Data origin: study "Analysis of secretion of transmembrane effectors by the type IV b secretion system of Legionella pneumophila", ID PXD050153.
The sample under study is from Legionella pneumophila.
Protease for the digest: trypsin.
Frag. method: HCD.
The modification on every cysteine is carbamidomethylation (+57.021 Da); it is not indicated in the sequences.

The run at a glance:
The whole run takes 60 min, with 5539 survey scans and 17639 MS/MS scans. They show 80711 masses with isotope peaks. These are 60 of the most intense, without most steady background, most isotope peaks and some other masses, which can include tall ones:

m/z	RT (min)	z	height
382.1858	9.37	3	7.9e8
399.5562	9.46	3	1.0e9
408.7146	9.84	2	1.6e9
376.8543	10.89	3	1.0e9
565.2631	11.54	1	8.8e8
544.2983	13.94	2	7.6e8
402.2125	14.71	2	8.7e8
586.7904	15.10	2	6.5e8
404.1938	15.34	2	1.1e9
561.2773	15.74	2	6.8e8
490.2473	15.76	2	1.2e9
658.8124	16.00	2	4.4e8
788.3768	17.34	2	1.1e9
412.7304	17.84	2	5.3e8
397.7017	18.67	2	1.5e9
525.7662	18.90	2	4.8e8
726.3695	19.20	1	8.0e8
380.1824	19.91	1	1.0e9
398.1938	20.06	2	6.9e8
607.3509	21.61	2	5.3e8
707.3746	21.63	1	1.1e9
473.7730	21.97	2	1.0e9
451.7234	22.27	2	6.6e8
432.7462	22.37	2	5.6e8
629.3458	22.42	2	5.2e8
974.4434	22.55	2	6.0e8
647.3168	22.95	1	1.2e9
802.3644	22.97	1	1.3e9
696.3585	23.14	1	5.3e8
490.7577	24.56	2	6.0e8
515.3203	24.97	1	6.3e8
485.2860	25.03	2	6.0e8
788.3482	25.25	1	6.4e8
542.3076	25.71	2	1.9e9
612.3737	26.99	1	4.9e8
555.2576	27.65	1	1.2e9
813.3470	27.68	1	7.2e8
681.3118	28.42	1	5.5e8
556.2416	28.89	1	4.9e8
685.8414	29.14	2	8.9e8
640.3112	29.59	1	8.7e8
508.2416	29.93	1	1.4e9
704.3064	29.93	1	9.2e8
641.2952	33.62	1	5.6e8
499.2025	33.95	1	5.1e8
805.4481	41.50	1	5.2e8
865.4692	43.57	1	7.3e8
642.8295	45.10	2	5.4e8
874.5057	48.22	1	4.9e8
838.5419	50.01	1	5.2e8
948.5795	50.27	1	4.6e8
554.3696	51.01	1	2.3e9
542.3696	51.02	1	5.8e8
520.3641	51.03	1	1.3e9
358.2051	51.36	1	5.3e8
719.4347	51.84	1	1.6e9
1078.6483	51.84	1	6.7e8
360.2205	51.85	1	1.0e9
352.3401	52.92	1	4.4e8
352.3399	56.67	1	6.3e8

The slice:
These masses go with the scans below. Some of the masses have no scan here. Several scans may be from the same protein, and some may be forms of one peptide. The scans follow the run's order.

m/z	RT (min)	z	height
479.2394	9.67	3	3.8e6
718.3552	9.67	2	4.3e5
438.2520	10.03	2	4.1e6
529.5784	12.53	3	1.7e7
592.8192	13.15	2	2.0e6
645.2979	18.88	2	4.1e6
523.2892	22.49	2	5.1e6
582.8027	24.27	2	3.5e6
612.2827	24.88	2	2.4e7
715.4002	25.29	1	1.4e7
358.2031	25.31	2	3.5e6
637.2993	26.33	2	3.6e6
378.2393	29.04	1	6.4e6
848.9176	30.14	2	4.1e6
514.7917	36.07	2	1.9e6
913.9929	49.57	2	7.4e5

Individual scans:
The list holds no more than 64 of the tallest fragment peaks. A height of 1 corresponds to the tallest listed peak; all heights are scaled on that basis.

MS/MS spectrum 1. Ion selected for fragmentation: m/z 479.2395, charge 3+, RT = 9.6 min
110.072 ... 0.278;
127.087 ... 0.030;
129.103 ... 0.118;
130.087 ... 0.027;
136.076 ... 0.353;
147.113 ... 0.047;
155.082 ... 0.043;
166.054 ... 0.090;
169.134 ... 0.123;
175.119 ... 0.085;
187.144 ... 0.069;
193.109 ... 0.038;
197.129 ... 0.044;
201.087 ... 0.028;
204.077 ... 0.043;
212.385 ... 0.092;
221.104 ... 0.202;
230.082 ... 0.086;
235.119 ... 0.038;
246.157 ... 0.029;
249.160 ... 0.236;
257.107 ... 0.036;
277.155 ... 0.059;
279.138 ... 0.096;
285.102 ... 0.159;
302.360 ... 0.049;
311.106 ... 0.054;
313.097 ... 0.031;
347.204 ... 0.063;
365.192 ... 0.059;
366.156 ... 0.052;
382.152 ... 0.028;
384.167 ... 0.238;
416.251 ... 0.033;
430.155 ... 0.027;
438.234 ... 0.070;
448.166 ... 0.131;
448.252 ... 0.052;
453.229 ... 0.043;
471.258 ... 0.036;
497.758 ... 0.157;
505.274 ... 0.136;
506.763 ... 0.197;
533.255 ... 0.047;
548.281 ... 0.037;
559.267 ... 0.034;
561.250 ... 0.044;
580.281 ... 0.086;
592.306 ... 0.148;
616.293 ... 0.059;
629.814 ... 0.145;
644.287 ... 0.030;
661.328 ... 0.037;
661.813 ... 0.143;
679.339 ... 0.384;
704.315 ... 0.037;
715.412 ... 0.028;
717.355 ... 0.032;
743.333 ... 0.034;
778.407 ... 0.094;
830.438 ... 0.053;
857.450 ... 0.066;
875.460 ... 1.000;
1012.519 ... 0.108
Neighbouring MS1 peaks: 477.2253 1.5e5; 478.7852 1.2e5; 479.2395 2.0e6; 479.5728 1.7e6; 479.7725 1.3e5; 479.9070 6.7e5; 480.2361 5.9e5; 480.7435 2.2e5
Annotation:
m/z 110.072: imm(H)
m/z 136.076: imm(Y)
m/z 169.134: PV-CO internal
m/z 175.119: y1
m/z 197.129: PV internal
m/z 235.119: HP internal
m/z 246.157: y2
m/z 249.160: a2
m/z 257.107: M(+15.99)H-CO internal
m/z 277.155: b2
m/z 285.102: M(+15.99)H internal
m/z 311.106: YM(+15.99) internal
m/z 347.204: y3
m/z 382.152: M(+15.99)HP internal
m/z 438.234: y9^2+
m/z 448.166: YM(+15.99)H internal
m/z 448.252: y4
m/z 497.758: y10-H2O^2+
m/z 505.274: y5
m/z 506.763: y10^2+
m/z 533.255: a4
m/z 548.281: y11-CH4SO^2+
m/z 561.250: b4
m/z 580.281: y11^2+
m/z 592.306: y6
m/z 629.814: y12-CH4SO^2+
m/z 661.328: y7-H2O
m/z 661.813: y12^2+
m/z 679.339: y7
m/z 778.407: y8
m/z 857.450: y9-H2O
m/z 875.460: y9
m/z 1012.519: y10
Plausible peptides:
#1 IYM(+15.99)HPVSSGTTAR, 99%
Protein: Type 4 adapter protein LvgA (lvgA, Q5ZY48)

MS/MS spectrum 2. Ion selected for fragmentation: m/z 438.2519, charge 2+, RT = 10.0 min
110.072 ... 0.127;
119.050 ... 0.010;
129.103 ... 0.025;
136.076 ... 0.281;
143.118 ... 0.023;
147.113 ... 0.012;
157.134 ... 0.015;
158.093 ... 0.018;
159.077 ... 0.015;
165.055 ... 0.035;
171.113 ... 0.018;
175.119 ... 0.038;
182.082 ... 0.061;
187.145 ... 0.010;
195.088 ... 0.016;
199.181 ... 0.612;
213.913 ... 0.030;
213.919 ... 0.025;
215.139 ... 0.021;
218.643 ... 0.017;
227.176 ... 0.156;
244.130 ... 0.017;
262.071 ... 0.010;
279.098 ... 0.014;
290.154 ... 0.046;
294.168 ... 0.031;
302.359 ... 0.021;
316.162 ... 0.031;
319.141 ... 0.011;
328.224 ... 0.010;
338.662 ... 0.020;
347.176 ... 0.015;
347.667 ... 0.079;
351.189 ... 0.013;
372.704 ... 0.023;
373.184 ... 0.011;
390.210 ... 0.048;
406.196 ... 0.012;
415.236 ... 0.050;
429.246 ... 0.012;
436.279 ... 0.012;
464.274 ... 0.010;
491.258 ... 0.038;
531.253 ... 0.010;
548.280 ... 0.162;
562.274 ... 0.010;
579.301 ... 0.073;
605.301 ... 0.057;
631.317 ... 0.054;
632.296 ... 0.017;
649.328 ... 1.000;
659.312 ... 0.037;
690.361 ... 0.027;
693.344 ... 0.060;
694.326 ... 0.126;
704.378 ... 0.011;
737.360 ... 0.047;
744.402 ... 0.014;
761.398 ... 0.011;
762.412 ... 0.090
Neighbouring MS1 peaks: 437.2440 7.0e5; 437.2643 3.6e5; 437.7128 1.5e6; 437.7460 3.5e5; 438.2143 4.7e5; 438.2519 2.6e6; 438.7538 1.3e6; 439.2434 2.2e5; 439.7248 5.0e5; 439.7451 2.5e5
Annotation:
m/z 158.093: y1-NH3
m/z 159.077: TG internal
m/z 175.119: y1
m/z 187.145: IT-CO internal
m/z 199.181: a2
m/z 215.139: IT internal
m/z 227.176: b2
m/z 316.162: y3-NH3
m/z 328.224: b3
m/z 372.704: y8-H2O^2+
m/z 373.184: y4-NH3
m/z 390.210: y4
m/z 429.246: precursor-H2O^2+
m/z 491.258: y5
m/z 531.253: y6-NH3
m/z 548.280: y6
m/z 631.317: y7-H2O
m/z 632.296: y7-NH3
m/z 649.328: y7
m/z 744.402: y8-H2O
m/z 762.412: y8
Plausible peptides:
#1 IITGTGGTR, 99%
Protein: PH domain-containing protein (JBJ86_00490, A0A131N0I9)

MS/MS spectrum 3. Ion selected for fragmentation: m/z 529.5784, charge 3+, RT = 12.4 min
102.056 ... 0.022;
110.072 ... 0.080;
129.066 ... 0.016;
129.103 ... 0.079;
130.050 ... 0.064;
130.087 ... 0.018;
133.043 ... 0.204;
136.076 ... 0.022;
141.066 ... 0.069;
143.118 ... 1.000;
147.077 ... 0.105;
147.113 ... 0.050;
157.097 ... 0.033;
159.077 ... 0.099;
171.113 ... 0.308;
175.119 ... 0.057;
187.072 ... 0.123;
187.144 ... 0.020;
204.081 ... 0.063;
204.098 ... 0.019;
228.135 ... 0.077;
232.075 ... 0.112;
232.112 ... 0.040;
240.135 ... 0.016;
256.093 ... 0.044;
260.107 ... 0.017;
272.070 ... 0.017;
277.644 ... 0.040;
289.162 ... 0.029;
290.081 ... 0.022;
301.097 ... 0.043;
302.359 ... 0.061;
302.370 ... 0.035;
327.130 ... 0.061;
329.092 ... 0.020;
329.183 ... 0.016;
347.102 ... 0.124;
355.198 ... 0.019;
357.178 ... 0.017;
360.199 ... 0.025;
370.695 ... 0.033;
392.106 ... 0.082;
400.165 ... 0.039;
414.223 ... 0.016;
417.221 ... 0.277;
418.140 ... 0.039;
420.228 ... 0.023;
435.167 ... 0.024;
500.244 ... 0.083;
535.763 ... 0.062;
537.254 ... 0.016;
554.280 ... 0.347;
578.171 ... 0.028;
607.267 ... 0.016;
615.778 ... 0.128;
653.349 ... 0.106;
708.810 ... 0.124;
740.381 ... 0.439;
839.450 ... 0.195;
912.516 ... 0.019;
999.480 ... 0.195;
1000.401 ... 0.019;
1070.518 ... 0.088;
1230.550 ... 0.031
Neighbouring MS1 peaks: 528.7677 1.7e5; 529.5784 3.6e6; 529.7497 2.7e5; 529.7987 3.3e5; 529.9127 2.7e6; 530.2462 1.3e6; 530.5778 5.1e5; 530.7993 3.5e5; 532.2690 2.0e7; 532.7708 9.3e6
Annotation: -
Plausible peptides: unassigned

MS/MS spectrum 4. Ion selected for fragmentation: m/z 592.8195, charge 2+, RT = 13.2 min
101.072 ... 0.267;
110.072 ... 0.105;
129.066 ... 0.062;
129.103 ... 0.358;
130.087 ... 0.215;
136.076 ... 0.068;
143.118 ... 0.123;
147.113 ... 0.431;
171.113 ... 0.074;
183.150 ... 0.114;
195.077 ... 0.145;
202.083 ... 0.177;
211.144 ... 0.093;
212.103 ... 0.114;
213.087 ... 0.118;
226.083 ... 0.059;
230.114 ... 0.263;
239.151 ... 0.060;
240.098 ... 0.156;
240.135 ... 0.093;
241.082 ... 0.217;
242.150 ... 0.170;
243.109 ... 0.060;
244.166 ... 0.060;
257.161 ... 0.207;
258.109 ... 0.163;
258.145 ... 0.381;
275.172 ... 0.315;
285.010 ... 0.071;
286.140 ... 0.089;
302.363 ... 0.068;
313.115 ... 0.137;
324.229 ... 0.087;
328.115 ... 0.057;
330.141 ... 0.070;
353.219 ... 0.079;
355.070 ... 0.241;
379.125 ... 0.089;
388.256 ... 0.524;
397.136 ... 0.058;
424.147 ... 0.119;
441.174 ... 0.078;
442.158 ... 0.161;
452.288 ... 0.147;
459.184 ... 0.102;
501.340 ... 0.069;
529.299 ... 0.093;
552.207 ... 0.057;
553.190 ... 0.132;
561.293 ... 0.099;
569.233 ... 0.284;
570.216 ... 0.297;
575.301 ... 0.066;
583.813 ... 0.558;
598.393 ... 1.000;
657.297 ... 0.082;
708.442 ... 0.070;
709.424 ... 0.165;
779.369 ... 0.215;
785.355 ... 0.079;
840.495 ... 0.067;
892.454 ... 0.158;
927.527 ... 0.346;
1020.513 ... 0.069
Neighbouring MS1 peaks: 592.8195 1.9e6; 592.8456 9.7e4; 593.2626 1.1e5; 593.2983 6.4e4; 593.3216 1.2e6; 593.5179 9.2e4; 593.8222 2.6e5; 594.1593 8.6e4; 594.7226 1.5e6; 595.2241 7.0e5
Annotation:
m/z 101.072: a1
m/z 129.103: y1-H2O
m/z 130.087: y1-NH3
m/z 147.113: y1
m/z 183.150: PI-CO internal
m/z 202.083: SN internal
m/z 211.144: PI internal
m/z 230.114: a2
m/z 240.098: b2-H2O
m/z 241.082: b2-NH3
m/z 242.150: LQ internal
m/z 243.109: NQ internal
m/z 257.161: y2-H2O
m/z 258.109: b2
m/z 258.145: y2-NH3
m/z 275.172: y2
m/z 324.229: PIL internal
m/z 328.115: b3-NH3
m/z 330.141: SNQ internal
m/z 388.256: y3
m/z 441.174: b4-H2O
m/z 442.158: b4-NH3
m/z 452.288: QPIL internal
m/z 459.184: b4
m/z 501.340: y4
m/z 569.233: b5-H2O
m/z 570.216: b5-NH3
m/z 583.813: precursor-H2O^2+
m/z 598.393: y5
m/z 709.424: y6-NH3
m/z 779.369: b7-H2O
m/z 840.495: y7
m/z 892.454: b8-H2O
m/z 927.527: y8
m/z 1020.513: b9-H2O
Plausible peptides:
#1 QESNQPILQK, 99%
Protein: DUF2845 domain-containing protein (I8Y58_001026, A0AAN5KQB3)

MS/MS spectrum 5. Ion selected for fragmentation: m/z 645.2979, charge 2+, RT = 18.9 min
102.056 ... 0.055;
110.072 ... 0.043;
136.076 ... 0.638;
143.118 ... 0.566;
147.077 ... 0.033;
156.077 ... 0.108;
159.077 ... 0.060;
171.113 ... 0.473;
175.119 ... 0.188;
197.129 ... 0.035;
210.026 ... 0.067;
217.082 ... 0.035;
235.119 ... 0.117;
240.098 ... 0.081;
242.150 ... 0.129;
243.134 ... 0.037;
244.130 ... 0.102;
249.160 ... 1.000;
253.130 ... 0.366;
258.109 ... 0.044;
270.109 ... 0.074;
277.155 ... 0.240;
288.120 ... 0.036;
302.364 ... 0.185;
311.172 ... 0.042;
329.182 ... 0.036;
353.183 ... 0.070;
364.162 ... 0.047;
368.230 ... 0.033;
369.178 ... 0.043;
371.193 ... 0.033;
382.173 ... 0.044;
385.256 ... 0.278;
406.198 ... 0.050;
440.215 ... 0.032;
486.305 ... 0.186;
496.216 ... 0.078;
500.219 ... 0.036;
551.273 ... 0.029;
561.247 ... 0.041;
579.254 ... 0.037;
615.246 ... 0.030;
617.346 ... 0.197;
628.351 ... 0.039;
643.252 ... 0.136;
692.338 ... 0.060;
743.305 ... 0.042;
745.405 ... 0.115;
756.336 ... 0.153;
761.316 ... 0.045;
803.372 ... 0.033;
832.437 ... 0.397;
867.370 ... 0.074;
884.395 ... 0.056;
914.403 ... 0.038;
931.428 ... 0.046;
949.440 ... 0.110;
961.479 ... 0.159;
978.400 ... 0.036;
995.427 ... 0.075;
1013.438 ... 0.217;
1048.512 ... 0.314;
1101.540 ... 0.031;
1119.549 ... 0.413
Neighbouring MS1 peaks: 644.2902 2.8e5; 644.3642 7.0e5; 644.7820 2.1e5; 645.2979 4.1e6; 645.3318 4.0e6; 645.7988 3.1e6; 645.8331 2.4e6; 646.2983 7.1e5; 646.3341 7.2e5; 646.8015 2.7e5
Annotation:
m/z 102.056: imm(E)
m/z 110.072: imm(H)
m/z 136.076: imm(Y)
m/z 156.077: y1
m/z 235.119: y2-H2O
m/z 249.160: a2
m/z 253.130: y2
m/z 277.155: b2
m/z 353.183: IEQ-H2O internal
m/z 364.162: y3-H2O
m/z 371.193: IEQ internal
m/z 382.173: y3
m/z 406.198: b3
m/z 496.216: y4
m/z 579.254: y5-CH4SO
m/z 643.252: y5
m/z 692.338: y6-CH4SO
m/z 756.336: y6
m/z 867.370: y7-NH3
m/z 884.395: y7
m/z 949.440: y8-CH4SO
m/z 995.427: y8-H2O
m/z 1013.438: y8
Plausible peptides:
#1 YIEQLM(+15.99)NEPH, 99%
Protein: PH domain-containing protein (JBJ86_00490, A0A131N0I9)
Probably co-isolated: AVASESQMTPLR (2+), giving b2 171.113, y1 175.119, b3 242.150, b4 329.182, y3 385.256, y4 486.305, y5 617.346, y6 745.405, y7 832.437, y8 961.479, y9 1048.512, y10 1119.549

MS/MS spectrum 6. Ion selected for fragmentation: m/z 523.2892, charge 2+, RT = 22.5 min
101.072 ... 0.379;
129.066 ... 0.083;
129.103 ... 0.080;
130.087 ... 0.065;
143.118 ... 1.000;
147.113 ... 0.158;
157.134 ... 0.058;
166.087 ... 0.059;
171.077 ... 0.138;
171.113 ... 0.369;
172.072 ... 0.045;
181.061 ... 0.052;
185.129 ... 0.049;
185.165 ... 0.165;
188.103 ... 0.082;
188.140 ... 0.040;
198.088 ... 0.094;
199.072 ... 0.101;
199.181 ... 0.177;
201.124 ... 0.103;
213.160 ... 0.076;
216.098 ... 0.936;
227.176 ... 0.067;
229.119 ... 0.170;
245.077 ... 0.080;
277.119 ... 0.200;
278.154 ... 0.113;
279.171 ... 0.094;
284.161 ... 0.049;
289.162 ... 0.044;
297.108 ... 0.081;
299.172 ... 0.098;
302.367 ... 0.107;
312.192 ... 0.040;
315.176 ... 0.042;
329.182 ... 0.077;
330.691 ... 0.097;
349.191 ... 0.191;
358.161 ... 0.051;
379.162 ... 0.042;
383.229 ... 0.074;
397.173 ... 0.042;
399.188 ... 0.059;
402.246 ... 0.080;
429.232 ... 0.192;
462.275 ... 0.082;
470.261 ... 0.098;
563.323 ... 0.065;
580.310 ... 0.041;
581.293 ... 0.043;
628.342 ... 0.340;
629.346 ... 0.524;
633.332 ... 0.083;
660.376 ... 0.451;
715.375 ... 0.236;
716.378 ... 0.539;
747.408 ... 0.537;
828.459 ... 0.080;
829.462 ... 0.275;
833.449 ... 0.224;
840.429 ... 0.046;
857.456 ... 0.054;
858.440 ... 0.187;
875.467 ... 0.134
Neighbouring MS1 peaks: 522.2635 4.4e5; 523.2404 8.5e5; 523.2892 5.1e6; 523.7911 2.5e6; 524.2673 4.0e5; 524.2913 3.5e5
Annotation:
m/z 101.072: imm(Q)
m/z 129.103: y1-H2O
m/z 130.087: y1-NH3
m/z 143.118: a2
m/z 147.113: y1
m/z 171.113: b2
m/z 278.154: y2
m/z 299.172: b3
m/z 312.192: PTL internal
m/z 329.182: LQS internal
m/z 330.691: y6^2+
m/z 349.191: y3
m/z 383.229: PTLA internal
m/z 429.232: y8-H2O^2+
m/z 462.275: y4
m/z 563.323: y5
m/z 660.376: y6
m/z 747.408: y7
m/z 857.456: y8-H2O
m/z 858.440: y8-NH3
m/z 875.467: y8
Plausible peptides:
#1 GLQSPTLAMK, 99%
Protein: Rhodanese sulfurtransferase like protein (pspE, A0A131MSK0)

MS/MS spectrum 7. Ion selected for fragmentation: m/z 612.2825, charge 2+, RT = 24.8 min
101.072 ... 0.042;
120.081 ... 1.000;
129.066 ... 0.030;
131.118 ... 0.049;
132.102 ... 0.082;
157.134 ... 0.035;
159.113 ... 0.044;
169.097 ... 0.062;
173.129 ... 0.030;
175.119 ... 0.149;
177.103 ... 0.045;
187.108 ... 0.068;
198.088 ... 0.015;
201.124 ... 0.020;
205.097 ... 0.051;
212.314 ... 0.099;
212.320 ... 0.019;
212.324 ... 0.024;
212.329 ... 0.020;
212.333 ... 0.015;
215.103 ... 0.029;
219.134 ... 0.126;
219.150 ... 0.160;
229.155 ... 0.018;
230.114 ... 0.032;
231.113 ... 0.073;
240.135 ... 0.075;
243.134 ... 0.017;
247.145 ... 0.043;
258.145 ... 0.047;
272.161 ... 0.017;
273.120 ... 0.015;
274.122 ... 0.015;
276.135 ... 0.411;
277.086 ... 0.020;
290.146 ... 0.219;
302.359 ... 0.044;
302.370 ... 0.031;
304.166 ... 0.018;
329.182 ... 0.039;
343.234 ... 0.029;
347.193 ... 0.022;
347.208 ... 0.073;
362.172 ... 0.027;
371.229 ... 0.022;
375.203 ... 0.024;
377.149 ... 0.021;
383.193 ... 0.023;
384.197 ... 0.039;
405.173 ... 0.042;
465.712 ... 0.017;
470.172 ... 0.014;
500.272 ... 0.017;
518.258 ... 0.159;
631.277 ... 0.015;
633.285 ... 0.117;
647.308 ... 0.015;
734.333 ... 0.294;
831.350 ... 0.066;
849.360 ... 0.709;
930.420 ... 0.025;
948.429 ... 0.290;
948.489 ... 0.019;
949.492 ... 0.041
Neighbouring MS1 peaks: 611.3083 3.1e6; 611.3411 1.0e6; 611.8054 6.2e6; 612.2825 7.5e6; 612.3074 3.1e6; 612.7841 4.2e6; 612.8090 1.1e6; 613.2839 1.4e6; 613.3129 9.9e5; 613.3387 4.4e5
Annotation:
m/z 101.072: a2
m/z 120.081: imm(F)
m/z 129.066: b2
m/z 175.119: y1
m/z 177.103: GF-CO internal
m/z 187.108: VD-CO internal
m/z 205.097: GF internal
m/z 215.103: VD internal
m/z 219.150: FV-CO internal
m/z 247.145: FV internal
m/z 273.120: y2-NH3
m/z 276.135: b3
m/z 290.146: y2
m/z 304.166: GFV internal
m/z 347.208: a4
m/z 362.172: FVD internal
m/z 375.203: b4
m/z 405.173: y3
m/z 465.712: y8-H2O^2+
m/z 518.258: y4
m/z 633.285: y5
m/z 734.333: y6
m/z 831.350: y7-H2O
m/z 849.360: y7
m/z 930.420: y8-H2O
m/z 948.429: y8
Plausible peptides:
#1 AGFVDTDLDDR, 99%
Protein: Type 4 adapter protein LvgA (lvgA, Q5ZY48)

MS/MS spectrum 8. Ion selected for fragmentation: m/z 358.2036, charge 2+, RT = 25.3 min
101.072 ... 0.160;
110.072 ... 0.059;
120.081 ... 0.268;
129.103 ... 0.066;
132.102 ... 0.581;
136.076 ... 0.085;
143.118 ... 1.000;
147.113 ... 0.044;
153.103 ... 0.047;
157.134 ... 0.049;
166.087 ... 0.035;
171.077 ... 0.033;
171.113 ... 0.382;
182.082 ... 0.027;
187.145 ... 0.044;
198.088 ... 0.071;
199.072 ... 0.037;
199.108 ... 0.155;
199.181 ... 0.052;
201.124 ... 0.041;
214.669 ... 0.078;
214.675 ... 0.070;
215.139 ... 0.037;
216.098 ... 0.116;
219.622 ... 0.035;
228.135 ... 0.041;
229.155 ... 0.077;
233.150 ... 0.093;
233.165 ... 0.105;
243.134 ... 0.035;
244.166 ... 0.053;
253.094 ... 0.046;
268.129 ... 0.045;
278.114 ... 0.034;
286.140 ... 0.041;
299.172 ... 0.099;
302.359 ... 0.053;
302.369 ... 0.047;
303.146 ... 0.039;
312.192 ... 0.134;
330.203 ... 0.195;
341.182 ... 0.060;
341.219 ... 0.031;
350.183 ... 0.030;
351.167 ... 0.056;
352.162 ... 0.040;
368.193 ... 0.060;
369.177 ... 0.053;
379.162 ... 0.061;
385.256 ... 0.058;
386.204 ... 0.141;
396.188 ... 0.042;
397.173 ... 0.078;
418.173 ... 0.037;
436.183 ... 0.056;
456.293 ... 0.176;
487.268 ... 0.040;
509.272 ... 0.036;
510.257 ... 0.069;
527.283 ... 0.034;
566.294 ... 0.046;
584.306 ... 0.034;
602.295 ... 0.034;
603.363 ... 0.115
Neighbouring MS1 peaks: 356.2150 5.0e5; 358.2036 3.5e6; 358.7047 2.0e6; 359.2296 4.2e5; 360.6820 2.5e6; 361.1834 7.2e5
Compared with scan 6, the neutral mass is about 330.17 Da lighter. The peaks in common include scan 6's b2 and b3. Shifted by that mass: scan 6's y4 to 132.102 (y1 here), y5 to 233.150 (y2 here), y6 to 330.203 (y3 here).
Annotation:
m/z 101.072: imm(Q)
m/z 132.102: y1
m/z 143.118: a2
m/z 153.103: b2-H2O
m/z 171.113: b2
m/z 198.088: QS-H2O internal
m/z 199.108: PT internal
m/z 215.139: y2-H2O
m/z 216.098: QS internal
m/z 233.150: y2
m/z 268.129: SPT-H2O internal
m/z 286.140: SPT internal
m/z 299.172: b3
m/z 312.192: y3-H2O
m/z 330.203: y3
m/z 368.193: b4-H2O
m/z 369.177: b4-NH3
m/z 386.204: b4
m/z 527.283: y5-H2O
m/z 566.294: b6-H2O
m/z 584.306: b6
Plausible peptides:
#1 GLQSPTL, 95%
Protein: Rhodanese sulfurtransferase like protein (pspE, A0A131MSK0)

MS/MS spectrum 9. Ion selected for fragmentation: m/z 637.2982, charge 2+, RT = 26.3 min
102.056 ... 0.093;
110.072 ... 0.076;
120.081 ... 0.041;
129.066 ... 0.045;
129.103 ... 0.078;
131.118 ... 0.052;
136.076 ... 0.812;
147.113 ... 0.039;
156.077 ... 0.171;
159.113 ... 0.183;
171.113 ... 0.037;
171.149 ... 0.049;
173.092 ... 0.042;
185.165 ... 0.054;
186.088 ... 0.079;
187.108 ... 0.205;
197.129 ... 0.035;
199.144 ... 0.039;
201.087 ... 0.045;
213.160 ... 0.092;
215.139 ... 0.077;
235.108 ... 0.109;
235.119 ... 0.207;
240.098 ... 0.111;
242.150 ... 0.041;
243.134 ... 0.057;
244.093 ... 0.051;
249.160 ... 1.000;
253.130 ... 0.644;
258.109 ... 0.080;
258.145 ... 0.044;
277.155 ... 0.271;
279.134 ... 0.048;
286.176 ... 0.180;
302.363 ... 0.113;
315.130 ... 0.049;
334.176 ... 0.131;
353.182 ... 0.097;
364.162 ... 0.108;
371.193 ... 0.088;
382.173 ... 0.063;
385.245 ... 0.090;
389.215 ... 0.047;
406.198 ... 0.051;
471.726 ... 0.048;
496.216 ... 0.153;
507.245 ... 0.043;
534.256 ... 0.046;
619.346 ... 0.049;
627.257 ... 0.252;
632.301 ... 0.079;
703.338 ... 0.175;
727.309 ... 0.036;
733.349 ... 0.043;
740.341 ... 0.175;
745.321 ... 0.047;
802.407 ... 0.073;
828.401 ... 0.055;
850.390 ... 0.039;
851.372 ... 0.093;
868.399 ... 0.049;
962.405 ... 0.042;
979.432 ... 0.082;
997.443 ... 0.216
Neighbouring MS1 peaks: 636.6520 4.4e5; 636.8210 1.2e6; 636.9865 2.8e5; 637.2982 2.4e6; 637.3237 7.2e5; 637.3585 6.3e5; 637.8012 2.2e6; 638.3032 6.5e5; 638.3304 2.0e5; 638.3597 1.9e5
Compared with scan 5, the neutral mass is about 16.00 Da lighter. Shared peaks include scan 5's b2, b3, y1, y2, y3 and y4. Moved by the same mass: that scan's y5 to 627.257, y6 to 740.341, y7 to 868.399, y8 to 997.443.
Annotation:
m/z 102.056: imm(E)
m/z 110.072: imm(H)
m/z 136.076: imm(Y)
m/z 156.077: y1
m/z 215.139: IE-CO internal
m/z 235.119: y2-H2O
m/z 240.098: EQ-H2O internal
m/z 242.150: QL internal
m/z 243.134: IE internal
m/z 244.093: NE internal
m/z 249.160: a2
m/z 253.130: y2
m/z 258.109: EQ internal
m/z 277.155: b2
m/z 353.182: IEQ-H2O internal
m/z 364.162: y3-H2O
m/z 371.193: IEQ internal
m/z 382.173: y3
m/z 406.198: b3
m/z 496.216: y4
m/z 534.256: b4
m/z 627.257: y5
m/z 740.341: y6
m/z 850.390: y7-H2O
m/z 851.372: y7-NH3
m/z 868.399: y7
m/z 979.432: y8-H2O
m/z 997.443: y8
Plausible peptides:
#1 YIEQLMNEPH, 99%
Protein: PH domain-containing protein (JBJ86_00490, A0A131N0I9)

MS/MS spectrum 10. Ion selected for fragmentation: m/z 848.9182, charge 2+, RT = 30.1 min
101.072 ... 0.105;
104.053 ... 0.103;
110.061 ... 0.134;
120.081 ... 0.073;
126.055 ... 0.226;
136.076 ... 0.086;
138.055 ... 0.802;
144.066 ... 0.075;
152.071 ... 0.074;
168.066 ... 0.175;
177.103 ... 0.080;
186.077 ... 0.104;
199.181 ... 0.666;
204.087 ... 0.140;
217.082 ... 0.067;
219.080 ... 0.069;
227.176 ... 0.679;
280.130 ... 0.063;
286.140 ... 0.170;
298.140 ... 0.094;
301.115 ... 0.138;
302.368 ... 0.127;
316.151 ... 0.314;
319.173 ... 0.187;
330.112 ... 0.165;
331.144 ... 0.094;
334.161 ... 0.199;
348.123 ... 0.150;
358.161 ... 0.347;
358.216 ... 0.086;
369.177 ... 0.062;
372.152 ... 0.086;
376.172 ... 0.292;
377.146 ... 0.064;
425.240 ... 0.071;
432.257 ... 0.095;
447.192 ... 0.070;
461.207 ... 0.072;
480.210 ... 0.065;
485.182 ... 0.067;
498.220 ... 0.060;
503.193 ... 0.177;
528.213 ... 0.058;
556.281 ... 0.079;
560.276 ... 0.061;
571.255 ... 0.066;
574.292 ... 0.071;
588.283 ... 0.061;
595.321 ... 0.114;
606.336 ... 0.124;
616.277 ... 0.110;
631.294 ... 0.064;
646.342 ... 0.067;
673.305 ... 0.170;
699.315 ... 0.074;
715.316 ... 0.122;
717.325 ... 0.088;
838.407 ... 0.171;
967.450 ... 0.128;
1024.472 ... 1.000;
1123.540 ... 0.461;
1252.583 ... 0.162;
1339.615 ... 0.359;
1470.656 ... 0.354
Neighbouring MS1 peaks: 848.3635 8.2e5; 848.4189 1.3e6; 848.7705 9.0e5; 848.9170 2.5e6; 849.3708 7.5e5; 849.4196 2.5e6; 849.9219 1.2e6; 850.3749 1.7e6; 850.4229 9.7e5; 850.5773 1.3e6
Annotation: -
Plausible peptides: no peptide assigned

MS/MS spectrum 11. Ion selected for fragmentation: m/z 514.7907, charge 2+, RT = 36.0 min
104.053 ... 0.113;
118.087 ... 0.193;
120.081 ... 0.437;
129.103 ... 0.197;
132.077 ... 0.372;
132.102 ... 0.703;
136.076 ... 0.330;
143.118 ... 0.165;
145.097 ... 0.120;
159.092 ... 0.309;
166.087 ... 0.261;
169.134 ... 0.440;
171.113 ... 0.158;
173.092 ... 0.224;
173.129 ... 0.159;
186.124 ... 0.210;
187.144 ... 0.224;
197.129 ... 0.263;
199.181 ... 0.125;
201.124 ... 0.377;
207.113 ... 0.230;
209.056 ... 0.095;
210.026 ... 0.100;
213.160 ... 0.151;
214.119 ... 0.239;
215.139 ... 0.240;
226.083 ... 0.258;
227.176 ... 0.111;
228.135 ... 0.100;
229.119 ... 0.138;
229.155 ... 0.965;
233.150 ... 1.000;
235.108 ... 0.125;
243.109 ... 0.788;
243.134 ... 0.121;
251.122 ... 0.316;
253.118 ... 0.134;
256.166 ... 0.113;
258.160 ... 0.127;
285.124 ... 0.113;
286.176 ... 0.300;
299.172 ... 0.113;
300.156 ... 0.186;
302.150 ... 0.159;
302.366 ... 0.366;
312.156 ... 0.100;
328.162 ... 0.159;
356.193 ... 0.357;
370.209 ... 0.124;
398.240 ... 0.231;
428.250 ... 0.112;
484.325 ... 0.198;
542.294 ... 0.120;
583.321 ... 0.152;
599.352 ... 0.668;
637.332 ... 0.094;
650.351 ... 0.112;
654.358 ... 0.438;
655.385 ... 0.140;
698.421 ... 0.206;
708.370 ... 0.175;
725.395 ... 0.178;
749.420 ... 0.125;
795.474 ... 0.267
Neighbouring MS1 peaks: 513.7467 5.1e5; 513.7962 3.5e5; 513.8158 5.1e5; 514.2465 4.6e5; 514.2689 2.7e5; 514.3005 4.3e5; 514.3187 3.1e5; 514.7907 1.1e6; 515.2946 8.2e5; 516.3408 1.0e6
Annotation:
m/z 132.102: y1
m/z 214.119: AAA internal
m/z 215.139: y2-H2O
m/z 226.083: b2-NH3
m/z 233.150: y2
m/z 243.109: b2
m/z 286.176: y3-H2O
m/z 299.172: LNA internal
m/z 328.162: NAAA internal
m/z 356.193: b3
m/z 370.209: LNAA internal
m/z 428.250: y5-H2O
m/z 542.294: y6-H2O
m/z 583.321: b5
m/z 637.332: b6-NH3
m/z 654.358: b6
m/z 655.385: y7-H2O
m/z 708.370: b7-NH3
m/z 725.395: b7
Plausible peptides:
#1 NQILNAAATL, 99%
Protein: P-type Zn(2+) transporter (cadA1, Q8RNN5)

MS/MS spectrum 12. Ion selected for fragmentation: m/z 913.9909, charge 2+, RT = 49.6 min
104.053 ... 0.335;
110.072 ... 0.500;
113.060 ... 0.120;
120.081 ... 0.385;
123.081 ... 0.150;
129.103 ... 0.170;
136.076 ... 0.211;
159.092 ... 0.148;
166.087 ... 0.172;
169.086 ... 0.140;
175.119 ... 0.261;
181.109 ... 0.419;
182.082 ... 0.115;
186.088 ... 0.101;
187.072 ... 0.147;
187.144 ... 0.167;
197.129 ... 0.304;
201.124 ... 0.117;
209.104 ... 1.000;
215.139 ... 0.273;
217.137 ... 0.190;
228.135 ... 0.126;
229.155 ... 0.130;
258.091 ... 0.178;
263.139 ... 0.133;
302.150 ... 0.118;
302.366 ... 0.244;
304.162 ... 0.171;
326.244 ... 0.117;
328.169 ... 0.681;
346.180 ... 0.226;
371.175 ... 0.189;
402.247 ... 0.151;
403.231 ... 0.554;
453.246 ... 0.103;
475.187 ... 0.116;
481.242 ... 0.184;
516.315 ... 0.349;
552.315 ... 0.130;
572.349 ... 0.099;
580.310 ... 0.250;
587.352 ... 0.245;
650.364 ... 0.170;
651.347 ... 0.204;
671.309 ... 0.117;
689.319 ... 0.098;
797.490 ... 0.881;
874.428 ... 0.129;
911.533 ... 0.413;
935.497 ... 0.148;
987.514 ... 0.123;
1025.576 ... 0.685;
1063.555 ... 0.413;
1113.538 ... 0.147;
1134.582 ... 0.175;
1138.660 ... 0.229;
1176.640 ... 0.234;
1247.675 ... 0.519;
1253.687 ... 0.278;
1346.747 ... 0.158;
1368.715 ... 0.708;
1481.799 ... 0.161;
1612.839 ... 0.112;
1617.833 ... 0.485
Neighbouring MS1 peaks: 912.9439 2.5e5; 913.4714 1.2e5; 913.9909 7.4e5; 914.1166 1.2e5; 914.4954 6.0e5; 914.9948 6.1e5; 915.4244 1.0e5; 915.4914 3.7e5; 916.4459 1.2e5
Annotation:
m/z 104.053: imm(M)
m/z 175.119: y1
m/z 187.144: a2
m/z 197.129: b2-H2O
m/z 215.139: b2
m/z 228.135: LN internal
m/z 304.162: y2
m/z 328.169: b3-H2O
m/z 346.180: b3
m/z 403.231: y3
m/z 475.187: MIDD internal
m/z 516.315: y4
m/z 587.352: y5
m/z 671.309: b6-H2O
m/z 689.319: b6
m/z 797.490: y7
m/z 911.533: y8
m/z 1025.576: y9
m/z 1138.660: y10
m/z 1253.687: y11
m/z 1368.715: y12
m/z 1481.799: y13
m/z 1612.839: y14
Plausible peptides:
#1 LTMIDDLNNPLAIVER, 99%
Protein: Type 4 adapter protein LvgA (lvgA, Q5ZY48)

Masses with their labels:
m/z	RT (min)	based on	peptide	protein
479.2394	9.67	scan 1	IYM(+15.99)HPVSSGTTAR	lvgA
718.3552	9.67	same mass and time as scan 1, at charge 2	IYM(+15.99)HPVSSGTTAR	lvgA
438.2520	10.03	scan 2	IITGTGGTR	PH domain-containing protein (A0A131N0I9)
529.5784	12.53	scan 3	unknown	-
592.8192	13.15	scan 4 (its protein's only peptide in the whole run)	QESNQPILQK	DUF2845 domain-containing protein (A0AAN5KQB3) (rests on one peptide)
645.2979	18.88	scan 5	YIEQLM(+15.99)NEPH	PH domain-containing protein (A0A131N0I9)
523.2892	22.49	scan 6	GLQSPTLAMK	pspE
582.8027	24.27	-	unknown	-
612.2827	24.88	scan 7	AGFVDTDLDDR	lvgA
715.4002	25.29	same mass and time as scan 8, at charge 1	GLQSPTL	pspE
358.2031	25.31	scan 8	GLQSPTL	pspE
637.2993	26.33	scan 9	YIEQLMNEPH	PH domain-containing protein (A0A131N0I9)
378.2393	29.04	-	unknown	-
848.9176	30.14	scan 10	unknown	-
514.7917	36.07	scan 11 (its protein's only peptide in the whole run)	NQILNAAATL	cadA1 (rests on one peptide)
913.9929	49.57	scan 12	LTMIDDLNNPLAIVER	lvgA

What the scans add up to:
- Scans 1, 7 and 12: 3 peptides of Type 4 adapter protein LvgA (lvgA, Q5ZY48). These scans cover residues 10-20, 22-37 and 195-207 of its 208 residues.
- Scans 2, 5 and 9: 2 peptides of PH domain-containing protein (JBJ86_00490, A0A131N0I9). These scans cover residues 114-122 and 137-146 of its 146 residues.
- Scans 6 and 8: 2 peptides of Rhodanese sulfurtransferase like protein (pspE, A0A131MSK0). These scans cover residues 101-110 of its 139 residues.